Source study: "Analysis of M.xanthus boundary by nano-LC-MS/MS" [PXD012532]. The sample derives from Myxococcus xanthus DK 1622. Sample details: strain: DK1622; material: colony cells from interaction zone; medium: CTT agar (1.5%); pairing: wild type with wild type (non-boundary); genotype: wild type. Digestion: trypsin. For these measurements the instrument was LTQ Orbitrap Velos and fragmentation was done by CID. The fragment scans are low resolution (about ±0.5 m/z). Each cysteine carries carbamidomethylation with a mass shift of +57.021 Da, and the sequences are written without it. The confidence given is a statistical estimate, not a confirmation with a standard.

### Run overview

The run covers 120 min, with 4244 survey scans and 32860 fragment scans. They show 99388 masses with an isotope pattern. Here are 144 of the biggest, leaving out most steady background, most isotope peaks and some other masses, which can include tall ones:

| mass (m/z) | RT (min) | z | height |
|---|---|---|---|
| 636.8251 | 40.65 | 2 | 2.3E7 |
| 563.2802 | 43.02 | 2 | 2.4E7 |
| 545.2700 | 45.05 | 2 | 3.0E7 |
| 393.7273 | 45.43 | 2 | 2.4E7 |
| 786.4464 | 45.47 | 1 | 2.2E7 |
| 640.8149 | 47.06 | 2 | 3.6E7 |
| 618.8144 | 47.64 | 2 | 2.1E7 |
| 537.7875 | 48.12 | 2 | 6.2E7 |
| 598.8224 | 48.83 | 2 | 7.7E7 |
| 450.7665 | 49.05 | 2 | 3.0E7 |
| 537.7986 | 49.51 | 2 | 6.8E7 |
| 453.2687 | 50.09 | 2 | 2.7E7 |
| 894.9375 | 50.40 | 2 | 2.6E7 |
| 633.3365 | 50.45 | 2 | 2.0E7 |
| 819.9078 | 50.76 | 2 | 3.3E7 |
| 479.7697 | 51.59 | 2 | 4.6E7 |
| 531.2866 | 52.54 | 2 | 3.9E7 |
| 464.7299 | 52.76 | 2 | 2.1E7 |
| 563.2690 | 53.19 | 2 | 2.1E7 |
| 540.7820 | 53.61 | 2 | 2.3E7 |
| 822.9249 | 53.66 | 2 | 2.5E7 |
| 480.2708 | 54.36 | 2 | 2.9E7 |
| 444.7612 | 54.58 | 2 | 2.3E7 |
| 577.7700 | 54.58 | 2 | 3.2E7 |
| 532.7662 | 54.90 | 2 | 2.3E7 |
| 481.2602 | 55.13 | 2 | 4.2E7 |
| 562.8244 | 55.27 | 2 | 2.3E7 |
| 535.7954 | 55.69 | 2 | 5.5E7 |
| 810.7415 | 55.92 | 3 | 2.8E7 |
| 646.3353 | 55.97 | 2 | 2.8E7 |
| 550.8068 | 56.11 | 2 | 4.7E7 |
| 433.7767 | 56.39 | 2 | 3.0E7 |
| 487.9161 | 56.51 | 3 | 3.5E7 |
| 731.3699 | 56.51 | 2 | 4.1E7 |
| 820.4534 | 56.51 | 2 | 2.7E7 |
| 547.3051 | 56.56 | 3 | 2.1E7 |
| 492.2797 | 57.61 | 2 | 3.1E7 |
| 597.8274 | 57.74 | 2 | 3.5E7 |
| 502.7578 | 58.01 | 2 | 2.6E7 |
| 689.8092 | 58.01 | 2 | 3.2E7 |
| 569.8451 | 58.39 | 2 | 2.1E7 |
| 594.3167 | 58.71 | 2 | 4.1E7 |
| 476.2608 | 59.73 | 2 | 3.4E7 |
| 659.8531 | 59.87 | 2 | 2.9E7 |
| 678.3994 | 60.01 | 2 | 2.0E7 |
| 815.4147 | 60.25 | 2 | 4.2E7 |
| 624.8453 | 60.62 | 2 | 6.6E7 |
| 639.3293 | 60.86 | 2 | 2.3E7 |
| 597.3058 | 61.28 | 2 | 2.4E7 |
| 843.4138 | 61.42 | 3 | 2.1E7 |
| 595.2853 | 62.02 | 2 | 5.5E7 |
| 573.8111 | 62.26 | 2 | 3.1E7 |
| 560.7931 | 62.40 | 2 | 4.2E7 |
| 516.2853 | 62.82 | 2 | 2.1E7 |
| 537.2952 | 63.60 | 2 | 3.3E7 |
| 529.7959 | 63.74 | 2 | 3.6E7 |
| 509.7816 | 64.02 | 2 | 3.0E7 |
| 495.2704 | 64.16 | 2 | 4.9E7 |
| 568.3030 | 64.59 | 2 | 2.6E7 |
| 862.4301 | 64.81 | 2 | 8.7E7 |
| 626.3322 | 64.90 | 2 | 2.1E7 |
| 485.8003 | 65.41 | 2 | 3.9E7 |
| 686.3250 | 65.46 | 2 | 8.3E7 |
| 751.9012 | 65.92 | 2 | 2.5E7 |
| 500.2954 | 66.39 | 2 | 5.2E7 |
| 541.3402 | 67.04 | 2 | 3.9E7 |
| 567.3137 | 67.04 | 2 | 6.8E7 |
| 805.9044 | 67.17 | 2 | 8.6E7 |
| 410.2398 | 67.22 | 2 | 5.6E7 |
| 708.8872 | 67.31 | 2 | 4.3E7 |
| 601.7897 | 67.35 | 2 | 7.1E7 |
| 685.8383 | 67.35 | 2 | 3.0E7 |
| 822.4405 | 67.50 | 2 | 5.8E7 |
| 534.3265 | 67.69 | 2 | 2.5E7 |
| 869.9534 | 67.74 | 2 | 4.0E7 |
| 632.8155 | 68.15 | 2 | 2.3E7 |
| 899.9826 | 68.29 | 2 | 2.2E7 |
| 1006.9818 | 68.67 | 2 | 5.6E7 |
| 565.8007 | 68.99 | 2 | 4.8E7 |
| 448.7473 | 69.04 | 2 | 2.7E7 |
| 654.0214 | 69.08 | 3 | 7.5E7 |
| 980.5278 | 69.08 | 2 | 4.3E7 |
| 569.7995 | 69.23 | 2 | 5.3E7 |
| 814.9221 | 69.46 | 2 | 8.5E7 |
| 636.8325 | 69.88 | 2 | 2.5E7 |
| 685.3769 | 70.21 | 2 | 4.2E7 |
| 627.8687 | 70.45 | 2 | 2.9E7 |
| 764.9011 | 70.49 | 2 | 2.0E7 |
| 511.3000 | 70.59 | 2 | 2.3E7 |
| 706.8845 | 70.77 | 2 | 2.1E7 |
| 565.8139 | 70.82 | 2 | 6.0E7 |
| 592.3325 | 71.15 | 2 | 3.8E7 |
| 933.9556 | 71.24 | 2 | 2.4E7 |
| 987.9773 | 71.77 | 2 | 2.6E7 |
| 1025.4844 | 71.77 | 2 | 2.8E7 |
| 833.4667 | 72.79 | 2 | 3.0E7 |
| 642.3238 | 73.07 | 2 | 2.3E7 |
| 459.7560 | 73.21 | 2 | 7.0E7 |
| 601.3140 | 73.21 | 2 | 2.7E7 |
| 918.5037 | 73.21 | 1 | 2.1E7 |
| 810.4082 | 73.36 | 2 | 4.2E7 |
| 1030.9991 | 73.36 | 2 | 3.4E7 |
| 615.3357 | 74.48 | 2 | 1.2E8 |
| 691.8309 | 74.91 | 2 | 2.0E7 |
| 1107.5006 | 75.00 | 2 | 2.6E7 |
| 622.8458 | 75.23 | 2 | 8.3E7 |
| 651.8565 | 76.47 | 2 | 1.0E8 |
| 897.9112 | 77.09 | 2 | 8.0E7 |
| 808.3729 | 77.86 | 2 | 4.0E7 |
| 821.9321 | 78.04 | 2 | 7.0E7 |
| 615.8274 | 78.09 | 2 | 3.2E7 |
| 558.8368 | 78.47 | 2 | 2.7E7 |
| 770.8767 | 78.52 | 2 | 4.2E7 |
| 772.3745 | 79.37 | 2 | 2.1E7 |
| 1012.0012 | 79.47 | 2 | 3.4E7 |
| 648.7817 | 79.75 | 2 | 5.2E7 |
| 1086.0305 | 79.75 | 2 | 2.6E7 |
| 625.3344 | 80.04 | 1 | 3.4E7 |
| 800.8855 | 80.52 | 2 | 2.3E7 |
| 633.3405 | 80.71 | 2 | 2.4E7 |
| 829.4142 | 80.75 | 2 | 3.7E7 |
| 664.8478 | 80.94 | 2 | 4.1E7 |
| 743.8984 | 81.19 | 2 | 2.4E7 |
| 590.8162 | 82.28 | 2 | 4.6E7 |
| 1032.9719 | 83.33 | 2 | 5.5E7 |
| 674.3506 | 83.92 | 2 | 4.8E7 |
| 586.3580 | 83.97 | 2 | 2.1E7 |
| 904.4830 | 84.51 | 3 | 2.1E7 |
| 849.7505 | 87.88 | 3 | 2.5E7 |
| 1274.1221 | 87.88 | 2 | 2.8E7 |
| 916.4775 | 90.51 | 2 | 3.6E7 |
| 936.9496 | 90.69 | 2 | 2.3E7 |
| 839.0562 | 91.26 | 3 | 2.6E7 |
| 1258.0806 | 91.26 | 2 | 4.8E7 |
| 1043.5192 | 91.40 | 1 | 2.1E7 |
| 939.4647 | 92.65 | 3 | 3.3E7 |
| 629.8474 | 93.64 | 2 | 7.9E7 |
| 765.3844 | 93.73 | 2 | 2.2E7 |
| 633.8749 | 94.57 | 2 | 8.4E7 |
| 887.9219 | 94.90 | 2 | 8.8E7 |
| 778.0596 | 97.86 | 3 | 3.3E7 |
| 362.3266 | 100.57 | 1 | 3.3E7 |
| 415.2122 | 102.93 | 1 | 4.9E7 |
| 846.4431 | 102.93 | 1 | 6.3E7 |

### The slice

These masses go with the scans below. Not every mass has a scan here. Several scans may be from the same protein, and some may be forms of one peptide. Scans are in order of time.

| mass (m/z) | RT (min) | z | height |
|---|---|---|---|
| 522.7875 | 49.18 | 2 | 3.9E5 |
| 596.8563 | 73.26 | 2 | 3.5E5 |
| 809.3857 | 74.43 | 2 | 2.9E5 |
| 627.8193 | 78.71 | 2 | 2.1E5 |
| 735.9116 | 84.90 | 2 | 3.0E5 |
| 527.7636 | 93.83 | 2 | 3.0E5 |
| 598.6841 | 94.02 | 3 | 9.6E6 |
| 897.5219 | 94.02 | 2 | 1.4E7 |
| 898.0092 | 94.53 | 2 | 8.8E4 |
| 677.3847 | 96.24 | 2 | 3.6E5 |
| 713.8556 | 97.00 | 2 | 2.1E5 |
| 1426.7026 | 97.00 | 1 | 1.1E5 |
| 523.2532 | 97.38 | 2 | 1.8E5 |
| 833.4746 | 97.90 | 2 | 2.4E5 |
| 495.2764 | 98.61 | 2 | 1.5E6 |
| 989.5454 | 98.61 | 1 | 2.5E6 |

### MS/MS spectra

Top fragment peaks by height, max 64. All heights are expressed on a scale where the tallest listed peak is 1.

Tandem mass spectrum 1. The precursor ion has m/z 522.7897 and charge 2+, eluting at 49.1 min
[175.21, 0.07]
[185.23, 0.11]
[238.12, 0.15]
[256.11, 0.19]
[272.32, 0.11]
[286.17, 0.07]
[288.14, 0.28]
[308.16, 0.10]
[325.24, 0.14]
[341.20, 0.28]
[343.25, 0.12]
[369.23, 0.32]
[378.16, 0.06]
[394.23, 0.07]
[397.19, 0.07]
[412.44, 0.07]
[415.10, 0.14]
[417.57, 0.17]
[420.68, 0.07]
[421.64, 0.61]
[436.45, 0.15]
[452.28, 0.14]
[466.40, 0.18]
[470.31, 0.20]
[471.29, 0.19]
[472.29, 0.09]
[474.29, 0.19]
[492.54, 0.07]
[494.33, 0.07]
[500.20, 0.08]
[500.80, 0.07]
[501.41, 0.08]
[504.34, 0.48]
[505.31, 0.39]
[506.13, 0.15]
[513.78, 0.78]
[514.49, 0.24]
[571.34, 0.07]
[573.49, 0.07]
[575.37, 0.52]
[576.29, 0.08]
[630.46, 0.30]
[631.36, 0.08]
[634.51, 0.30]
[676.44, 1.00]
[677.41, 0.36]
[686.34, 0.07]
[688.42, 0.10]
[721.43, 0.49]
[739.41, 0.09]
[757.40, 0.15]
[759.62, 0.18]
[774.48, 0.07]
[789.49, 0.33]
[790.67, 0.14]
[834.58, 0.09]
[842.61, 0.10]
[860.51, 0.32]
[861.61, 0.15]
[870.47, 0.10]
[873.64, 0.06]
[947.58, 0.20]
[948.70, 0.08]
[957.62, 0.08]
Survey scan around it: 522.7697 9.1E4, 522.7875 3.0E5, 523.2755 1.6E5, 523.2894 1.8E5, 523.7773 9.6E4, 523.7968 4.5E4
Possible sequences: {"PSALTASEIR": "99%"}
Fragment ions: 175.21: y1, 185.23: b2, 238.12: b3-H2O, 256.11: b3, 288.14: y2 or y5 2+, 341.20: a4, 369.23: b4, 452.28: b5-H2O, 470.31: b5, 474.29: y9 2+, 504.34: y4, 513.78: parent-H2O 2+, 575.37: y5, 576.29: y5 isotope, 676.44: y6, 677.41: y6 isotope, 739.41: b8-H2O, 757.40: b8, 789.49: y7, 790.67: y7 isotope, 860.51: y8, 861.61: y8 isotope, 870.47: b9, 947.58: y9, 948.70: y9 isotope

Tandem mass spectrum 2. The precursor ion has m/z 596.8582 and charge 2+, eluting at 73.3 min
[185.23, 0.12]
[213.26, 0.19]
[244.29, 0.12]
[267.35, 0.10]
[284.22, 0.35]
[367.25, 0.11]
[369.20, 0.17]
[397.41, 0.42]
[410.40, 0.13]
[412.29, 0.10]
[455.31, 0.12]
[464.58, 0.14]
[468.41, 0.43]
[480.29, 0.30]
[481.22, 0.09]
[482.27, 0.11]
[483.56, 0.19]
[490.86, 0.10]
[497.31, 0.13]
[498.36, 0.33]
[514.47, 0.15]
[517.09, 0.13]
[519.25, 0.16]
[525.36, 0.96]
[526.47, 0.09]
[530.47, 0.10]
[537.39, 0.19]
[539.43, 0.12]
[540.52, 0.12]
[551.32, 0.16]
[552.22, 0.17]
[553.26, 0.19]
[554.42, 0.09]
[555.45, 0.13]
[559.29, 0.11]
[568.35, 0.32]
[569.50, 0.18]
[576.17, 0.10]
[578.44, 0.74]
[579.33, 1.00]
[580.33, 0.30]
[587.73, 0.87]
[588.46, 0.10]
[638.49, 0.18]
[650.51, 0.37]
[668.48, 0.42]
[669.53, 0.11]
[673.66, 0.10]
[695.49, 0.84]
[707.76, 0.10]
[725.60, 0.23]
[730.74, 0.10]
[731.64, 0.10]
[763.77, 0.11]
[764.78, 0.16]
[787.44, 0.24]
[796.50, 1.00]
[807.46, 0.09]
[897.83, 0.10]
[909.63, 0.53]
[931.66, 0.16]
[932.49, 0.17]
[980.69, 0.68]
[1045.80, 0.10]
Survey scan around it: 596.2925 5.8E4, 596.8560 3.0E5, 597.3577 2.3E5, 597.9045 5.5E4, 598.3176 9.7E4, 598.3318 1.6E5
Possible sequences: {"IVALTGIGALQH": "99%"}
Fragment ions: 185.23: a2, 213.26: b2, 284.22: y2, 397.41: b4 or y3, 455.31: y9 2+, 468.41: y4, 490.86: y10 2+, 498.36: b5, 525.36: y5, 526.47: y5 isotope, 537.39: b6-H2O, 555.45: b6, 587.73: parent-H2O 2+, 638.49: y6, 650.51: b7-H2O, 668.48: b7, 669.53: b7 isotope, 695.49: y7, 725.60: b8, 796.50: y8, 909.63: y9, 980.69: y10

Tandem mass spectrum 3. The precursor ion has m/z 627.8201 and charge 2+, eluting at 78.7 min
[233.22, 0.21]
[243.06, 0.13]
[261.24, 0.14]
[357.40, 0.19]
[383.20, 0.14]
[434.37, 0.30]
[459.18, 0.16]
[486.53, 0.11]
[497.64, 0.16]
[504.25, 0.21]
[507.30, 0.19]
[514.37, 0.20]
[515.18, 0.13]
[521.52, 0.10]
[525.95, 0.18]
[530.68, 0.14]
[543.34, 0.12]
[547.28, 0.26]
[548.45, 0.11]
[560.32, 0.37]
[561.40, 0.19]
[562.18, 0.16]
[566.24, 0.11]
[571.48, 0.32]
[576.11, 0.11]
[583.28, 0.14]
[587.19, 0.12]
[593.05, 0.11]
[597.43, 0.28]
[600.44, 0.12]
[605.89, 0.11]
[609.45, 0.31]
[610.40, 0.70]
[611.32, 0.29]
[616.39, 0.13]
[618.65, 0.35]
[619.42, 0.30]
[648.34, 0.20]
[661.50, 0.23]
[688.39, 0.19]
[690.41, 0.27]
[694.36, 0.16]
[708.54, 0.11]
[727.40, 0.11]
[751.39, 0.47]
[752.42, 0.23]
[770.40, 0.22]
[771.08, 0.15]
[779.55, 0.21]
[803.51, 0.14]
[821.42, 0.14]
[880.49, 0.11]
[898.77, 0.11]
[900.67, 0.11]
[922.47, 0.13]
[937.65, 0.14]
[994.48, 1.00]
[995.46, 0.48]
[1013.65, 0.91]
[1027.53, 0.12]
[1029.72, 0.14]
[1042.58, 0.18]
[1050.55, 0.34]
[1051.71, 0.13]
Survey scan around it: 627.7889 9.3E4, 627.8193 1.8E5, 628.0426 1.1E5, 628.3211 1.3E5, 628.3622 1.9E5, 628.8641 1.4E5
Possible sequences: {"LFGGEGFIMQR": "99%"}
Fragment ions: 233.22: a2, 243.06: b2-H2O, 261.24: b2, 434.37: y3, 504.25: b5, 543.34: b6-H2O, 547.28: y4, 548.45: y4 isotope, 571.48: y10 2+, 618.65: parent-H2O 2+, 690.41: b7-H2O, 694.36: y5, 751.39: y6, 752.42: y6 isotope, 803.51: b8-H2O, 821.42: b8, 880.49: y7, 994.48: y9, 995.46: y9 isotope

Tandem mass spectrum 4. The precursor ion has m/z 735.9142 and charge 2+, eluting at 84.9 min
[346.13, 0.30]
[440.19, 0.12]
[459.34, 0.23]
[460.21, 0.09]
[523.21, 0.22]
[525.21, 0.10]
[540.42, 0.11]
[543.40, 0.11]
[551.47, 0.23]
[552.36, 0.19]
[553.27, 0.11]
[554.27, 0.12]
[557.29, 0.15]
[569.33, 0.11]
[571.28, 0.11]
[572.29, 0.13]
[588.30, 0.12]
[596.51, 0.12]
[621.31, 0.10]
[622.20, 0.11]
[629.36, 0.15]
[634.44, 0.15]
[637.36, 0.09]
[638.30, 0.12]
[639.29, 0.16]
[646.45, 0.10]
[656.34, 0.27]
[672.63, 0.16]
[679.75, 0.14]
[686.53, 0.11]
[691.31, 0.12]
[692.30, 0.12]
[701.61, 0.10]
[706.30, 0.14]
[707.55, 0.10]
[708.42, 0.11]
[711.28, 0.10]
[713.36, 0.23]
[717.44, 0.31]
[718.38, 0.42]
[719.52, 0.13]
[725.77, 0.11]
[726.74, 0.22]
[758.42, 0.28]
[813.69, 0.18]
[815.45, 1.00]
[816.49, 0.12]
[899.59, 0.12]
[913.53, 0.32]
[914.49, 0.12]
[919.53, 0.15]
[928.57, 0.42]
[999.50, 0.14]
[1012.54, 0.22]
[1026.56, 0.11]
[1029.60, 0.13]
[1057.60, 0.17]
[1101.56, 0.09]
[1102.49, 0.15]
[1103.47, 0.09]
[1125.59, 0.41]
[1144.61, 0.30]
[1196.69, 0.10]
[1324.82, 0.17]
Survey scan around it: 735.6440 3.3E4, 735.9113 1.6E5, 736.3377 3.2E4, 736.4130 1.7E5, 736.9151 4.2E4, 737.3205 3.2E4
Possible sequences: {"VNLSELGGELIAQK": "99%"}
Fragment ions: 346.13: y3, 459.34: y4, 460.21: y4 isotope, 525.21: b5-H2O, 543.40: b5, 572.29: y5, 629.36: y12 2+, 638.30: b6-H2O, 639.29: b6-NH3, 656.34: b6, 686.53: y13 2+, 713.36: b7, 758.42: y7, 815.45: y8, 816.49: y8 isotope, 928.57: y9, 1012.54: b10, 1057.60: y10, 1125.59: b11, 1144.61: y11, 1196.69: b12, 1324.82: b13

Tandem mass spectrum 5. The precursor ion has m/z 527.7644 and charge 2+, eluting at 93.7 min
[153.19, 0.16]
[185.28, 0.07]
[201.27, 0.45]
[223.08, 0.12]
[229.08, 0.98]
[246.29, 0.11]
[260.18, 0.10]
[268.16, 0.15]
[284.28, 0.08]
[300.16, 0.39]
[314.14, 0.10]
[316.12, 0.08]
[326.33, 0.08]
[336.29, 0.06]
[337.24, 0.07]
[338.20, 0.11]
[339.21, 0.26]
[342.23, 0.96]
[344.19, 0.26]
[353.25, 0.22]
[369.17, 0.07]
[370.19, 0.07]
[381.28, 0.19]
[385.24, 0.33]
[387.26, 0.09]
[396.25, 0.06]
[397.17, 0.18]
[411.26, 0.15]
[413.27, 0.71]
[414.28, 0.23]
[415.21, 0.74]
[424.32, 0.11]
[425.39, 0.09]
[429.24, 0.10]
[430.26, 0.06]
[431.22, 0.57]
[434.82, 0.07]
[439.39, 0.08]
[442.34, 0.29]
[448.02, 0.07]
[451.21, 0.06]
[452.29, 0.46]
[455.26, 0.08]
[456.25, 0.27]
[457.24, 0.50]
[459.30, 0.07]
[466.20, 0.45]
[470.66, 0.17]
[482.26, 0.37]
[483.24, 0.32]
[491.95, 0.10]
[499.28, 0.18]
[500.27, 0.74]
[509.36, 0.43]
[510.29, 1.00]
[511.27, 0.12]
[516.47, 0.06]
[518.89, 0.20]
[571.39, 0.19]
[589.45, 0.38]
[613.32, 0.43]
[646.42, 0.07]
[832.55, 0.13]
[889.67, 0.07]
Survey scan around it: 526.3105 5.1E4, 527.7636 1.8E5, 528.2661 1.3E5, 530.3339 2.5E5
Possible sequences: {"LGTGLFGGEGF": "75%"}
Fragment ions: 153.19: b2-H2O, 223.08: y2, 424.32: b5-H2O, 442.34: b5, 466.20: y5, 518.89: parent-H2O 2+, 571.39: b6-H2O, 589.45: b6, 613.32: y6, 646.42: b7, 832.55: b9, 889.67: b10

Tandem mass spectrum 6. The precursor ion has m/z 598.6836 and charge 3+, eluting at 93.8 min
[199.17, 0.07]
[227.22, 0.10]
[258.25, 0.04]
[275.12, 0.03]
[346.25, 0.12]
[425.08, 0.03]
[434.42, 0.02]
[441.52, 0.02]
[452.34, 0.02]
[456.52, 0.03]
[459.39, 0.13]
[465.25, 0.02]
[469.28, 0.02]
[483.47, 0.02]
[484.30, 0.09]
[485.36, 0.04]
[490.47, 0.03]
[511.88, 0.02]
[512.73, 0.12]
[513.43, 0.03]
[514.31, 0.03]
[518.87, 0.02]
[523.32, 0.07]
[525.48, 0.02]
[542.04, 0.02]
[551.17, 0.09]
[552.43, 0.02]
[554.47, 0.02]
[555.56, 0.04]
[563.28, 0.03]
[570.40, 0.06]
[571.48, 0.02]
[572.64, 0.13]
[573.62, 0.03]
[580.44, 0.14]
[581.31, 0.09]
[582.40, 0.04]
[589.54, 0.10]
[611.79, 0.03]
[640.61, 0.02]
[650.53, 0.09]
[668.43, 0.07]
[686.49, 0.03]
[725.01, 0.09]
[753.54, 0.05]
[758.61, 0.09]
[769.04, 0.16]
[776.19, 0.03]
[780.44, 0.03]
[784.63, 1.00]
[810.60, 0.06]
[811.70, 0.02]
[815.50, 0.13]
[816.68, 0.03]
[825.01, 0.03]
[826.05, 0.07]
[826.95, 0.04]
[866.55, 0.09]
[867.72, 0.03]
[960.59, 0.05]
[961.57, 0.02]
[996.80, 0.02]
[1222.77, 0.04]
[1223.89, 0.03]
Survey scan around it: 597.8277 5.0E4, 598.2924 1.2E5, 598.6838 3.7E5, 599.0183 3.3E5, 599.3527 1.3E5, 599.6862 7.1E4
Against scan 4, the neutral mass is about 323.22 Da heavier. The peaks in common include scan 4's y3, y4, y7, y8 and y13 2+. Shifted by that mass: that scan's b5 to 866.55 (b8 here).
Possible sequences: {"IIPVNLSELGGELIAQK": "99%"}
Fragment ions: 199.17: a2, 227.22: b2, 258.25: y2-NH3, 346.25: y3, 459.39: y4, 490.47: b9 2+, 518.87: b10 2+, 554.47: y5-H2O, 572.64: y5 or y11 2+, 650.53: b6, 668.43: b13 2+, 686.49: y13 2+, 725.01: b14 2+, 758.61: y7, 784.63: y15 2+, 815.50: y8, 816.68: y8 isotope, 866.55: b8, 867.72: b8 isotope, 1222.77: b12, 1223.89: b12 isotope

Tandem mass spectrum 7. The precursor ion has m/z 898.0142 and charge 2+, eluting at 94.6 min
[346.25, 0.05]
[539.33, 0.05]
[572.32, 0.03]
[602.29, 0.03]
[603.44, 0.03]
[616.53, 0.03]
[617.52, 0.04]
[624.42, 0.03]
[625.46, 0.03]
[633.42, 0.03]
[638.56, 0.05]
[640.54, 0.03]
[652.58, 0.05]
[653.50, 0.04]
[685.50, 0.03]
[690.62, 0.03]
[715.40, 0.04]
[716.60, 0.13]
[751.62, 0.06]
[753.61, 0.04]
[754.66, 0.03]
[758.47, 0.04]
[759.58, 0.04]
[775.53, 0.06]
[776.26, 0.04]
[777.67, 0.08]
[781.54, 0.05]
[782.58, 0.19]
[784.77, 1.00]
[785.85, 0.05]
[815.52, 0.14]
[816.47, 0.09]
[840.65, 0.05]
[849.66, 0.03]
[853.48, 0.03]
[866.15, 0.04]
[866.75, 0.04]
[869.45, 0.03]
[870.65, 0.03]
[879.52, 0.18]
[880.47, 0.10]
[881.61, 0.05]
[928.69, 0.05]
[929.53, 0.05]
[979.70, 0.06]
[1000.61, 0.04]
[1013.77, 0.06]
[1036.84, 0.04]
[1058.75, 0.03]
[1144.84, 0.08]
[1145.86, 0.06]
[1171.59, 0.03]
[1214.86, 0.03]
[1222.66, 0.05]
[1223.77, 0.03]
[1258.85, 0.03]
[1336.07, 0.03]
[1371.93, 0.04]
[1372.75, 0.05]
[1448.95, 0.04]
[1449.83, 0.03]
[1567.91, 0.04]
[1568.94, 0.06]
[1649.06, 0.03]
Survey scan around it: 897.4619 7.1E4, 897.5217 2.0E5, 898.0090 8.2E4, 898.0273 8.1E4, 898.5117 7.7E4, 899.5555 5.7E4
Possible sequences: {"IIPVNLSELGGELIAQ(deam)K": "35%", "IIPVNLSELGGELIAQK selected as M+1": "35%"}
Either deamidation, or the instrument picked a heavier isotope.
Fragment ions (top candidate): 633.42: b6-NH3, 784.77: y15 2+, 816.47: y8, 979.70: b9, 1222.66: b12, 1223.77: b12 isotope, 1258.85: y12, 1372.75: y13, 1448.95: b14, 1449.83: b14 isotope, 1568.94: y15, 1649.06: b16

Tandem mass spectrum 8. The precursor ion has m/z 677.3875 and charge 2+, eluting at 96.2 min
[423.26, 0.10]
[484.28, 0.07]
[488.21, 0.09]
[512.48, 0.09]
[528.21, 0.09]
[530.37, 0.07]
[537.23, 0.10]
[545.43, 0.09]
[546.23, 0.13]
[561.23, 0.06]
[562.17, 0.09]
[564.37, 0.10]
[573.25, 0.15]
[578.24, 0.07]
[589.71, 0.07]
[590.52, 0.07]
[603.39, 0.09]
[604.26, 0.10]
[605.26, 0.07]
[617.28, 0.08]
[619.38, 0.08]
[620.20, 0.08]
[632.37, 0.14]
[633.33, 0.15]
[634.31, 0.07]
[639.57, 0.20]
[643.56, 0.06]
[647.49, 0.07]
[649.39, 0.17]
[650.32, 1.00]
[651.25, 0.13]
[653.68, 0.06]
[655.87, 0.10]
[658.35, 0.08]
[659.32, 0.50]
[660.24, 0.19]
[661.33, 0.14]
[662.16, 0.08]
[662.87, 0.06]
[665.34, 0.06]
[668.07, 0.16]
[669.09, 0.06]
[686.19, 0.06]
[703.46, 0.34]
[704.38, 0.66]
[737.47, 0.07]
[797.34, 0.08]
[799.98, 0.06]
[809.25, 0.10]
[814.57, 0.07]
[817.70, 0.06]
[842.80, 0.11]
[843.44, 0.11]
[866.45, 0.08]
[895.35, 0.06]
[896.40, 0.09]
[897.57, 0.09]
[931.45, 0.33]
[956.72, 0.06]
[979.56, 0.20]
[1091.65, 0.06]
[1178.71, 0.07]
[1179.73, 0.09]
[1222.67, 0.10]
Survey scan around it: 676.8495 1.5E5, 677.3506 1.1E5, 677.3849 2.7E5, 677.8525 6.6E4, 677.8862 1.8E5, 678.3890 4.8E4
Compared with scan 6, this peptide measures about 440.27 Da lighter. Shared peaks include scan 6's b6, b8 and b12.
Possible sequences: {"IIPVNLSELGGEL": "99%"}
Fragment ions: 423.26: b4, 488.21: y5, 537.23: b5, 617.28: y6, 632.37: b6-H2O, 633.33: b6-NH3, 634.31: b6-NH3 isotope, 650.32: b6, 651.25: b6 isotope, 704.38: y7, 737.47: b7, 866.45: b8, 931.45: y9, 979.56: b9, 1222.67: b12

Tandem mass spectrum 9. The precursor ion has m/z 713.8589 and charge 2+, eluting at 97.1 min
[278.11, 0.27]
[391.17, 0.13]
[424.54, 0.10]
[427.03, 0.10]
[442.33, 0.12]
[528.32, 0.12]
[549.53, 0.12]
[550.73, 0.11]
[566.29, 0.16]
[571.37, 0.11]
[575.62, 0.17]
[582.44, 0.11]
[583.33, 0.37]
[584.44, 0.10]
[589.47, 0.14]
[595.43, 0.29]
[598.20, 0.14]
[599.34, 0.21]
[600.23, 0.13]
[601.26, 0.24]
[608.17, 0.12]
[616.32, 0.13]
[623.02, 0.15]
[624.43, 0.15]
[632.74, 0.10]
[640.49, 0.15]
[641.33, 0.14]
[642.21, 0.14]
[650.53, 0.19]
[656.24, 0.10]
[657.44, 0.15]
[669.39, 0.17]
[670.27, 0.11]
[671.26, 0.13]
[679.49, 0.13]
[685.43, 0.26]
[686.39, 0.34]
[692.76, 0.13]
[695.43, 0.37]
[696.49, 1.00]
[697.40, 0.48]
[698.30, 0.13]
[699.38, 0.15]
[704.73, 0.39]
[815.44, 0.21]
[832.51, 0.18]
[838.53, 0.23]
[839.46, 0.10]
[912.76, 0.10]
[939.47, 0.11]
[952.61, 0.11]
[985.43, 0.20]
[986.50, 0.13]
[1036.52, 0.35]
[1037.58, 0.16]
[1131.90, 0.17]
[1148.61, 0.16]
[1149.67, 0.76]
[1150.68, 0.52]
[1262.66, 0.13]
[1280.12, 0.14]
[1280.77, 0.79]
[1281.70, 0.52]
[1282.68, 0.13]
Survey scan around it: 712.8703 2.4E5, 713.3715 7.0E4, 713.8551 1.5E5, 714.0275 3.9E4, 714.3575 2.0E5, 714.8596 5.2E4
Possible sequences: {"LGTGLFGGEGFIMQ": "85%"}
Fragment ions: 278.11: y2, 391.17: y3, 442.33: b5, 571.37: b6-H2O, 589.47: b6, 595.43: y5, 685.43: b8-H2O, 704.73: parent-H2O 2+, 832.51: b9, 838.53: y8, 839.46: y8 isotope, 985.43: y9, 986.50: y9 isotope, 1036.52: b11, 1037.58: b11 isotope, 1149.67: b12, 1150.68: b12 isotope, 1262.66: b13-H2O, 1280.77: b13, 1281.70: b13 isotope

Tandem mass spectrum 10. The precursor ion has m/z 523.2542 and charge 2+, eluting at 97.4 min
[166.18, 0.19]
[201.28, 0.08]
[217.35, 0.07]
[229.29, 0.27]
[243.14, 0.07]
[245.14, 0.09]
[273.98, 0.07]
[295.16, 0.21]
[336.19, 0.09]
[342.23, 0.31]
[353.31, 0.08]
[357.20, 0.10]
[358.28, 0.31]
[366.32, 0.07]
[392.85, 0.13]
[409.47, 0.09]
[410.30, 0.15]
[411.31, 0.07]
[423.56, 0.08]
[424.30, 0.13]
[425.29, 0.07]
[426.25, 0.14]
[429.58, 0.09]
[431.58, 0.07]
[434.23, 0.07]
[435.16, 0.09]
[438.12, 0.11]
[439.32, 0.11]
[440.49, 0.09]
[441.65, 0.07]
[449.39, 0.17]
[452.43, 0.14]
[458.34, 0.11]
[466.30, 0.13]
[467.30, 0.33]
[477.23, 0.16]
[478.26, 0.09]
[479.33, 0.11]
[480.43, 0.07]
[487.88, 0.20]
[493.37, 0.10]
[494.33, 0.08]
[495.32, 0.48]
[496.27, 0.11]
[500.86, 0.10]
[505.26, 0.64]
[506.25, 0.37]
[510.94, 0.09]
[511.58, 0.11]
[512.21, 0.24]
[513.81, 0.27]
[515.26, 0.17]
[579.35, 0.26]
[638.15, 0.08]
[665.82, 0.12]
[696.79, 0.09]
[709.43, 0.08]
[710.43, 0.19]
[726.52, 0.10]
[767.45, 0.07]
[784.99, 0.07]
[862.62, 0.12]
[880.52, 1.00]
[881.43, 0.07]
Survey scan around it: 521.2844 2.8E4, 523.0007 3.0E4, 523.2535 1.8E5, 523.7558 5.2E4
Possible sequences: {"TAFFGGEGLF": "98%"}
Fragment ions: 166.18: y1, 336.19: y3, 439.32: a4, 449.39: b4-H2O, 467.30: b4, 579.35: y6, 710.43: b7, 726.52: y7, 767.45: b8, 880.52: b9, 881.43: b9 isotope

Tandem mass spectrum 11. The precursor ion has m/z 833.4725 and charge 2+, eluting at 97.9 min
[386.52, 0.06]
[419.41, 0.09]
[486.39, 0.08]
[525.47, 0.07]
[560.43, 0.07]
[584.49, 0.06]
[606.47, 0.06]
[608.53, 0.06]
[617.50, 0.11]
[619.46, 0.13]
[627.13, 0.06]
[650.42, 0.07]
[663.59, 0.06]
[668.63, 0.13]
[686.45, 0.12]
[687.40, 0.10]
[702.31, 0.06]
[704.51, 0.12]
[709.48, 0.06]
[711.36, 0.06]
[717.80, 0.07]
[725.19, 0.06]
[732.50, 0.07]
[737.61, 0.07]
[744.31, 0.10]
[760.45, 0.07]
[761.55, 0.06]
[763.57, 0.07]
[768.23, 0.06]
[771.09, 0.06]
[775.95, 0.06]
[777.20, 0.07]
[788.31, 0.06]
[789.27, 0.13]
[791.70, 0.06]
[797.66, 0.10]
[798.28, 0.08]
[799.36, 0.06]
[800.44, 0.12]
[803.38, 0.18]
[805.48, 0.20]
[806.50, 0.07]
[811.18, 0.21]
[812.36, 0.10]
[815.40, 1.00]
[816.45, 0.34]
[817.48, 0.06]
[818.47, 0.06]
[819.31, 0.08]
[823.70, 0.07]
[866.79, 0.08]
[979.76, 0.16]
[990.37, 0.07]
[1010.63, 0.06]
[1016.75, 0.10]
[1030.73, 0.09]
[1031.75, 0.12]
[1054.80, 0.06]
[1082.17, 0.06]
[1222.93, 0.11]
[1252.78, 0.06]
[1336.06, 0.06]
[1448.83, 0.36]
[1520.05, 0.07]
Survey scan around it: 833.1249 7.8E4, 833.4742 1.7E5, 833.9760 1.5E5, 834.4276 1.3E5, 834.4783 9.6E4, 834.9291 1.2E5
Relative to scan 8, the neutral mass is about 312.17 Da heavier. The peaks in common include scan 8's b6, b7, b9 and b12. Shifted by that mass: scan 8's y5 to 800.44 (y8 here), y7 to 1016.75 (y10 here).
Possible sequences: {"IIPVNLSELGGELIAQ": "85%"}
Fragment ions: 650.42: b6, 709.48: a7, 737.61: b7, 800.44: y8, 979.76: b9, 1016.75: y10, 1222.93: b12, 1448.83: b14, 1520.05: b15

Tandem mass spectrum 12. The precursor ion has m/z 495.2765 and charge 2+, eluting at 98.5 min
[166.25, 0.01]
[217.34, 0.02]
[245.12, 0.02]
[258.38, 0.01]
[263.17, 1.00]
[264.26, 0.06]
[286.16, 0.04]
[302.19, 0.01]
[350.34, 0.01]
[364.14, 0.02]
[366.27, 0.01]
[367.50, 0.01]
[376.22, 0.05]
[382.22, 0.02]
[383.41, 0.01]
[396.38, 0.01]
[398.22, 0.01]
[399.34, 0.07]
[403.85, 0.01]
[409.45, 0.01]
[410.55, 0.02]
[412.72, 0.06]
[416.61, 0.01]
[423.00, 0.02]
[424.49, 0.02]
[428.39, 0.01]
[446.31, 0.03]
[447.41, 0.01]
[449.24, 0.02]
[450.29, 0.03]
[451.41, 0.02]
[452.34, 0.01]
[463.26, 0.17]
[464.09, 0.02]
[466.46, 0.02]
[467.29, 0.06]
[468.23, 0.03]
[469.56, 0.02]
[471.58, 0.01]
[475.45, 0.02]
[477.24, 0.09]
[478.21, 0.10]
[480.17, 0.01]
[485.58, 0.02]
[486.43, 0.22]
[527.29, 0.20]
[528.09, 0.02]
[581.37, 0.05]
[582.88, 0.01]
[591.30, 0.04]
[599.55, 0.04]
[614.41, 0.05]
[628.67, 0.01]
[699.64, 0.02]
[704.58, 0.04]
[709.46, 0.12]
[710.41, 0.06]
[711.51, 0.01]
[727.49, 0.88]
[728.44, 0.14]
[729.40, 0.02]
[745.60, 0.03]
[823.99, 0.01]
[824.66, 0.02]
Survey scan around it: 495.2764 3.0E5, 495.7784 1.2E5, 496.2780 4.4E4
Possible sequences: {"VWLQSLPF": "99%"}
Fragment ions: 245.12: y2-H2O, 263.17: y2, 286.16: b2, 376.22: y3, 399.34: b3, 463.26: y4, 464.09: y4 isotope, 486.43: parent-H2O 2+, 527.29: b4, 528.09: b4 isotope, 591.30: y5, 614.41: b5, 709.46: b6-H2O, 727.49: b6, 728.44: b6 isotope

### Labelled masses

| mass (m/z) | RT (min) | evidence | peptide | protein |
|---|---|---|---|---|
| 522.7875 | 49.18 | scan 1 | PSALTASEIR | alaS |
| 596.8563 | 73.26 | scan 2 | IVALTGIGALQH | alaS |
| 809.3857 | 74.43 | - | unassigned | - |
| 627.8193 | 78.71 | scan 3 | LFGGEGFIMQR | TIGR00266 family protein (Q1DF90) |
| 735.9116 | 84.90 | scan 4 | VNLSELGGELIAQK | TIGR00266 family protein (Q1DF90) |
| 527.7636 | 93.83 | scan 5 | LGTGLFGGEGF (uncertain) | TIGR00266 family protein (Q1DF90), if the peptide is right |
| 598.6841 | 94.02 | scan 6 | IIPVNLSELGGELIAQK | TIGR00266 family protein (Q1DF90) |
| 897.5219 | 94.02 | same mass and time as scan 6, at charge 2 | IIPVNLSELGGELIAQK | TIGR00266 family protein (Q1DF90) |
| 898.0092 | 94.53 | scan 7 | IIPVNLSELGGELIAQ(deam)K (only a guess) | TIGR00266 family protein (Q1DF90), if the peptide is right |
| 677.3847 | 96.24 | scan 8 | IIPVNLSELGGEL | TIGR00266 family protein (Q1DF90) |
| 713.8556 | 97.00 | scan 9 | LGTGLFGGEGFIMQ | TIGR00266 family protein (Q1DF90) |
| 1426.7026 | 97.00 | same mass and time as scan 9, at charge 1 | LGTGLFGGEGFIMQ | TIGR00266 family protein (Q1DF90) |
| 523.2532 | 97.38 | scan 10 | TAFFGGEGLF | TIGR00266 family protein (Q1DF90) |
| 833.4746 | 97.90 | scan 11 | IIPVNLSELGGELIAQ | TIGR00266 family protein (Q1DF90) |
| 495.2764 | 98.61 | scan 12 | VWLQSLPF | TIGR00266 family protein (Q1DF90) |
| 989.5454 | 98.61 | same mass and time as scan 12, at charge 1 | VWLQSLPF | TIGR00266 family protein (Q1DF90) |

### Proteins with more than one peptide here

- Scans 1 and 2: 2 peptides of Alanine--tRNA ligase (alaS, Q1D084). These scans cover residues 2-11 and 715-726 of its 898 residues.
- Scans 3, 4, 6, 8, 9, 10, 11 and 12: 8 peptides of TIGR00266 family protein (MXAN_0412, Q1DF90). These scans cover residues 102-118, 138-152, 204-213 and 223-230 of its 265 residues. Scans 5 and 7 may belong here too.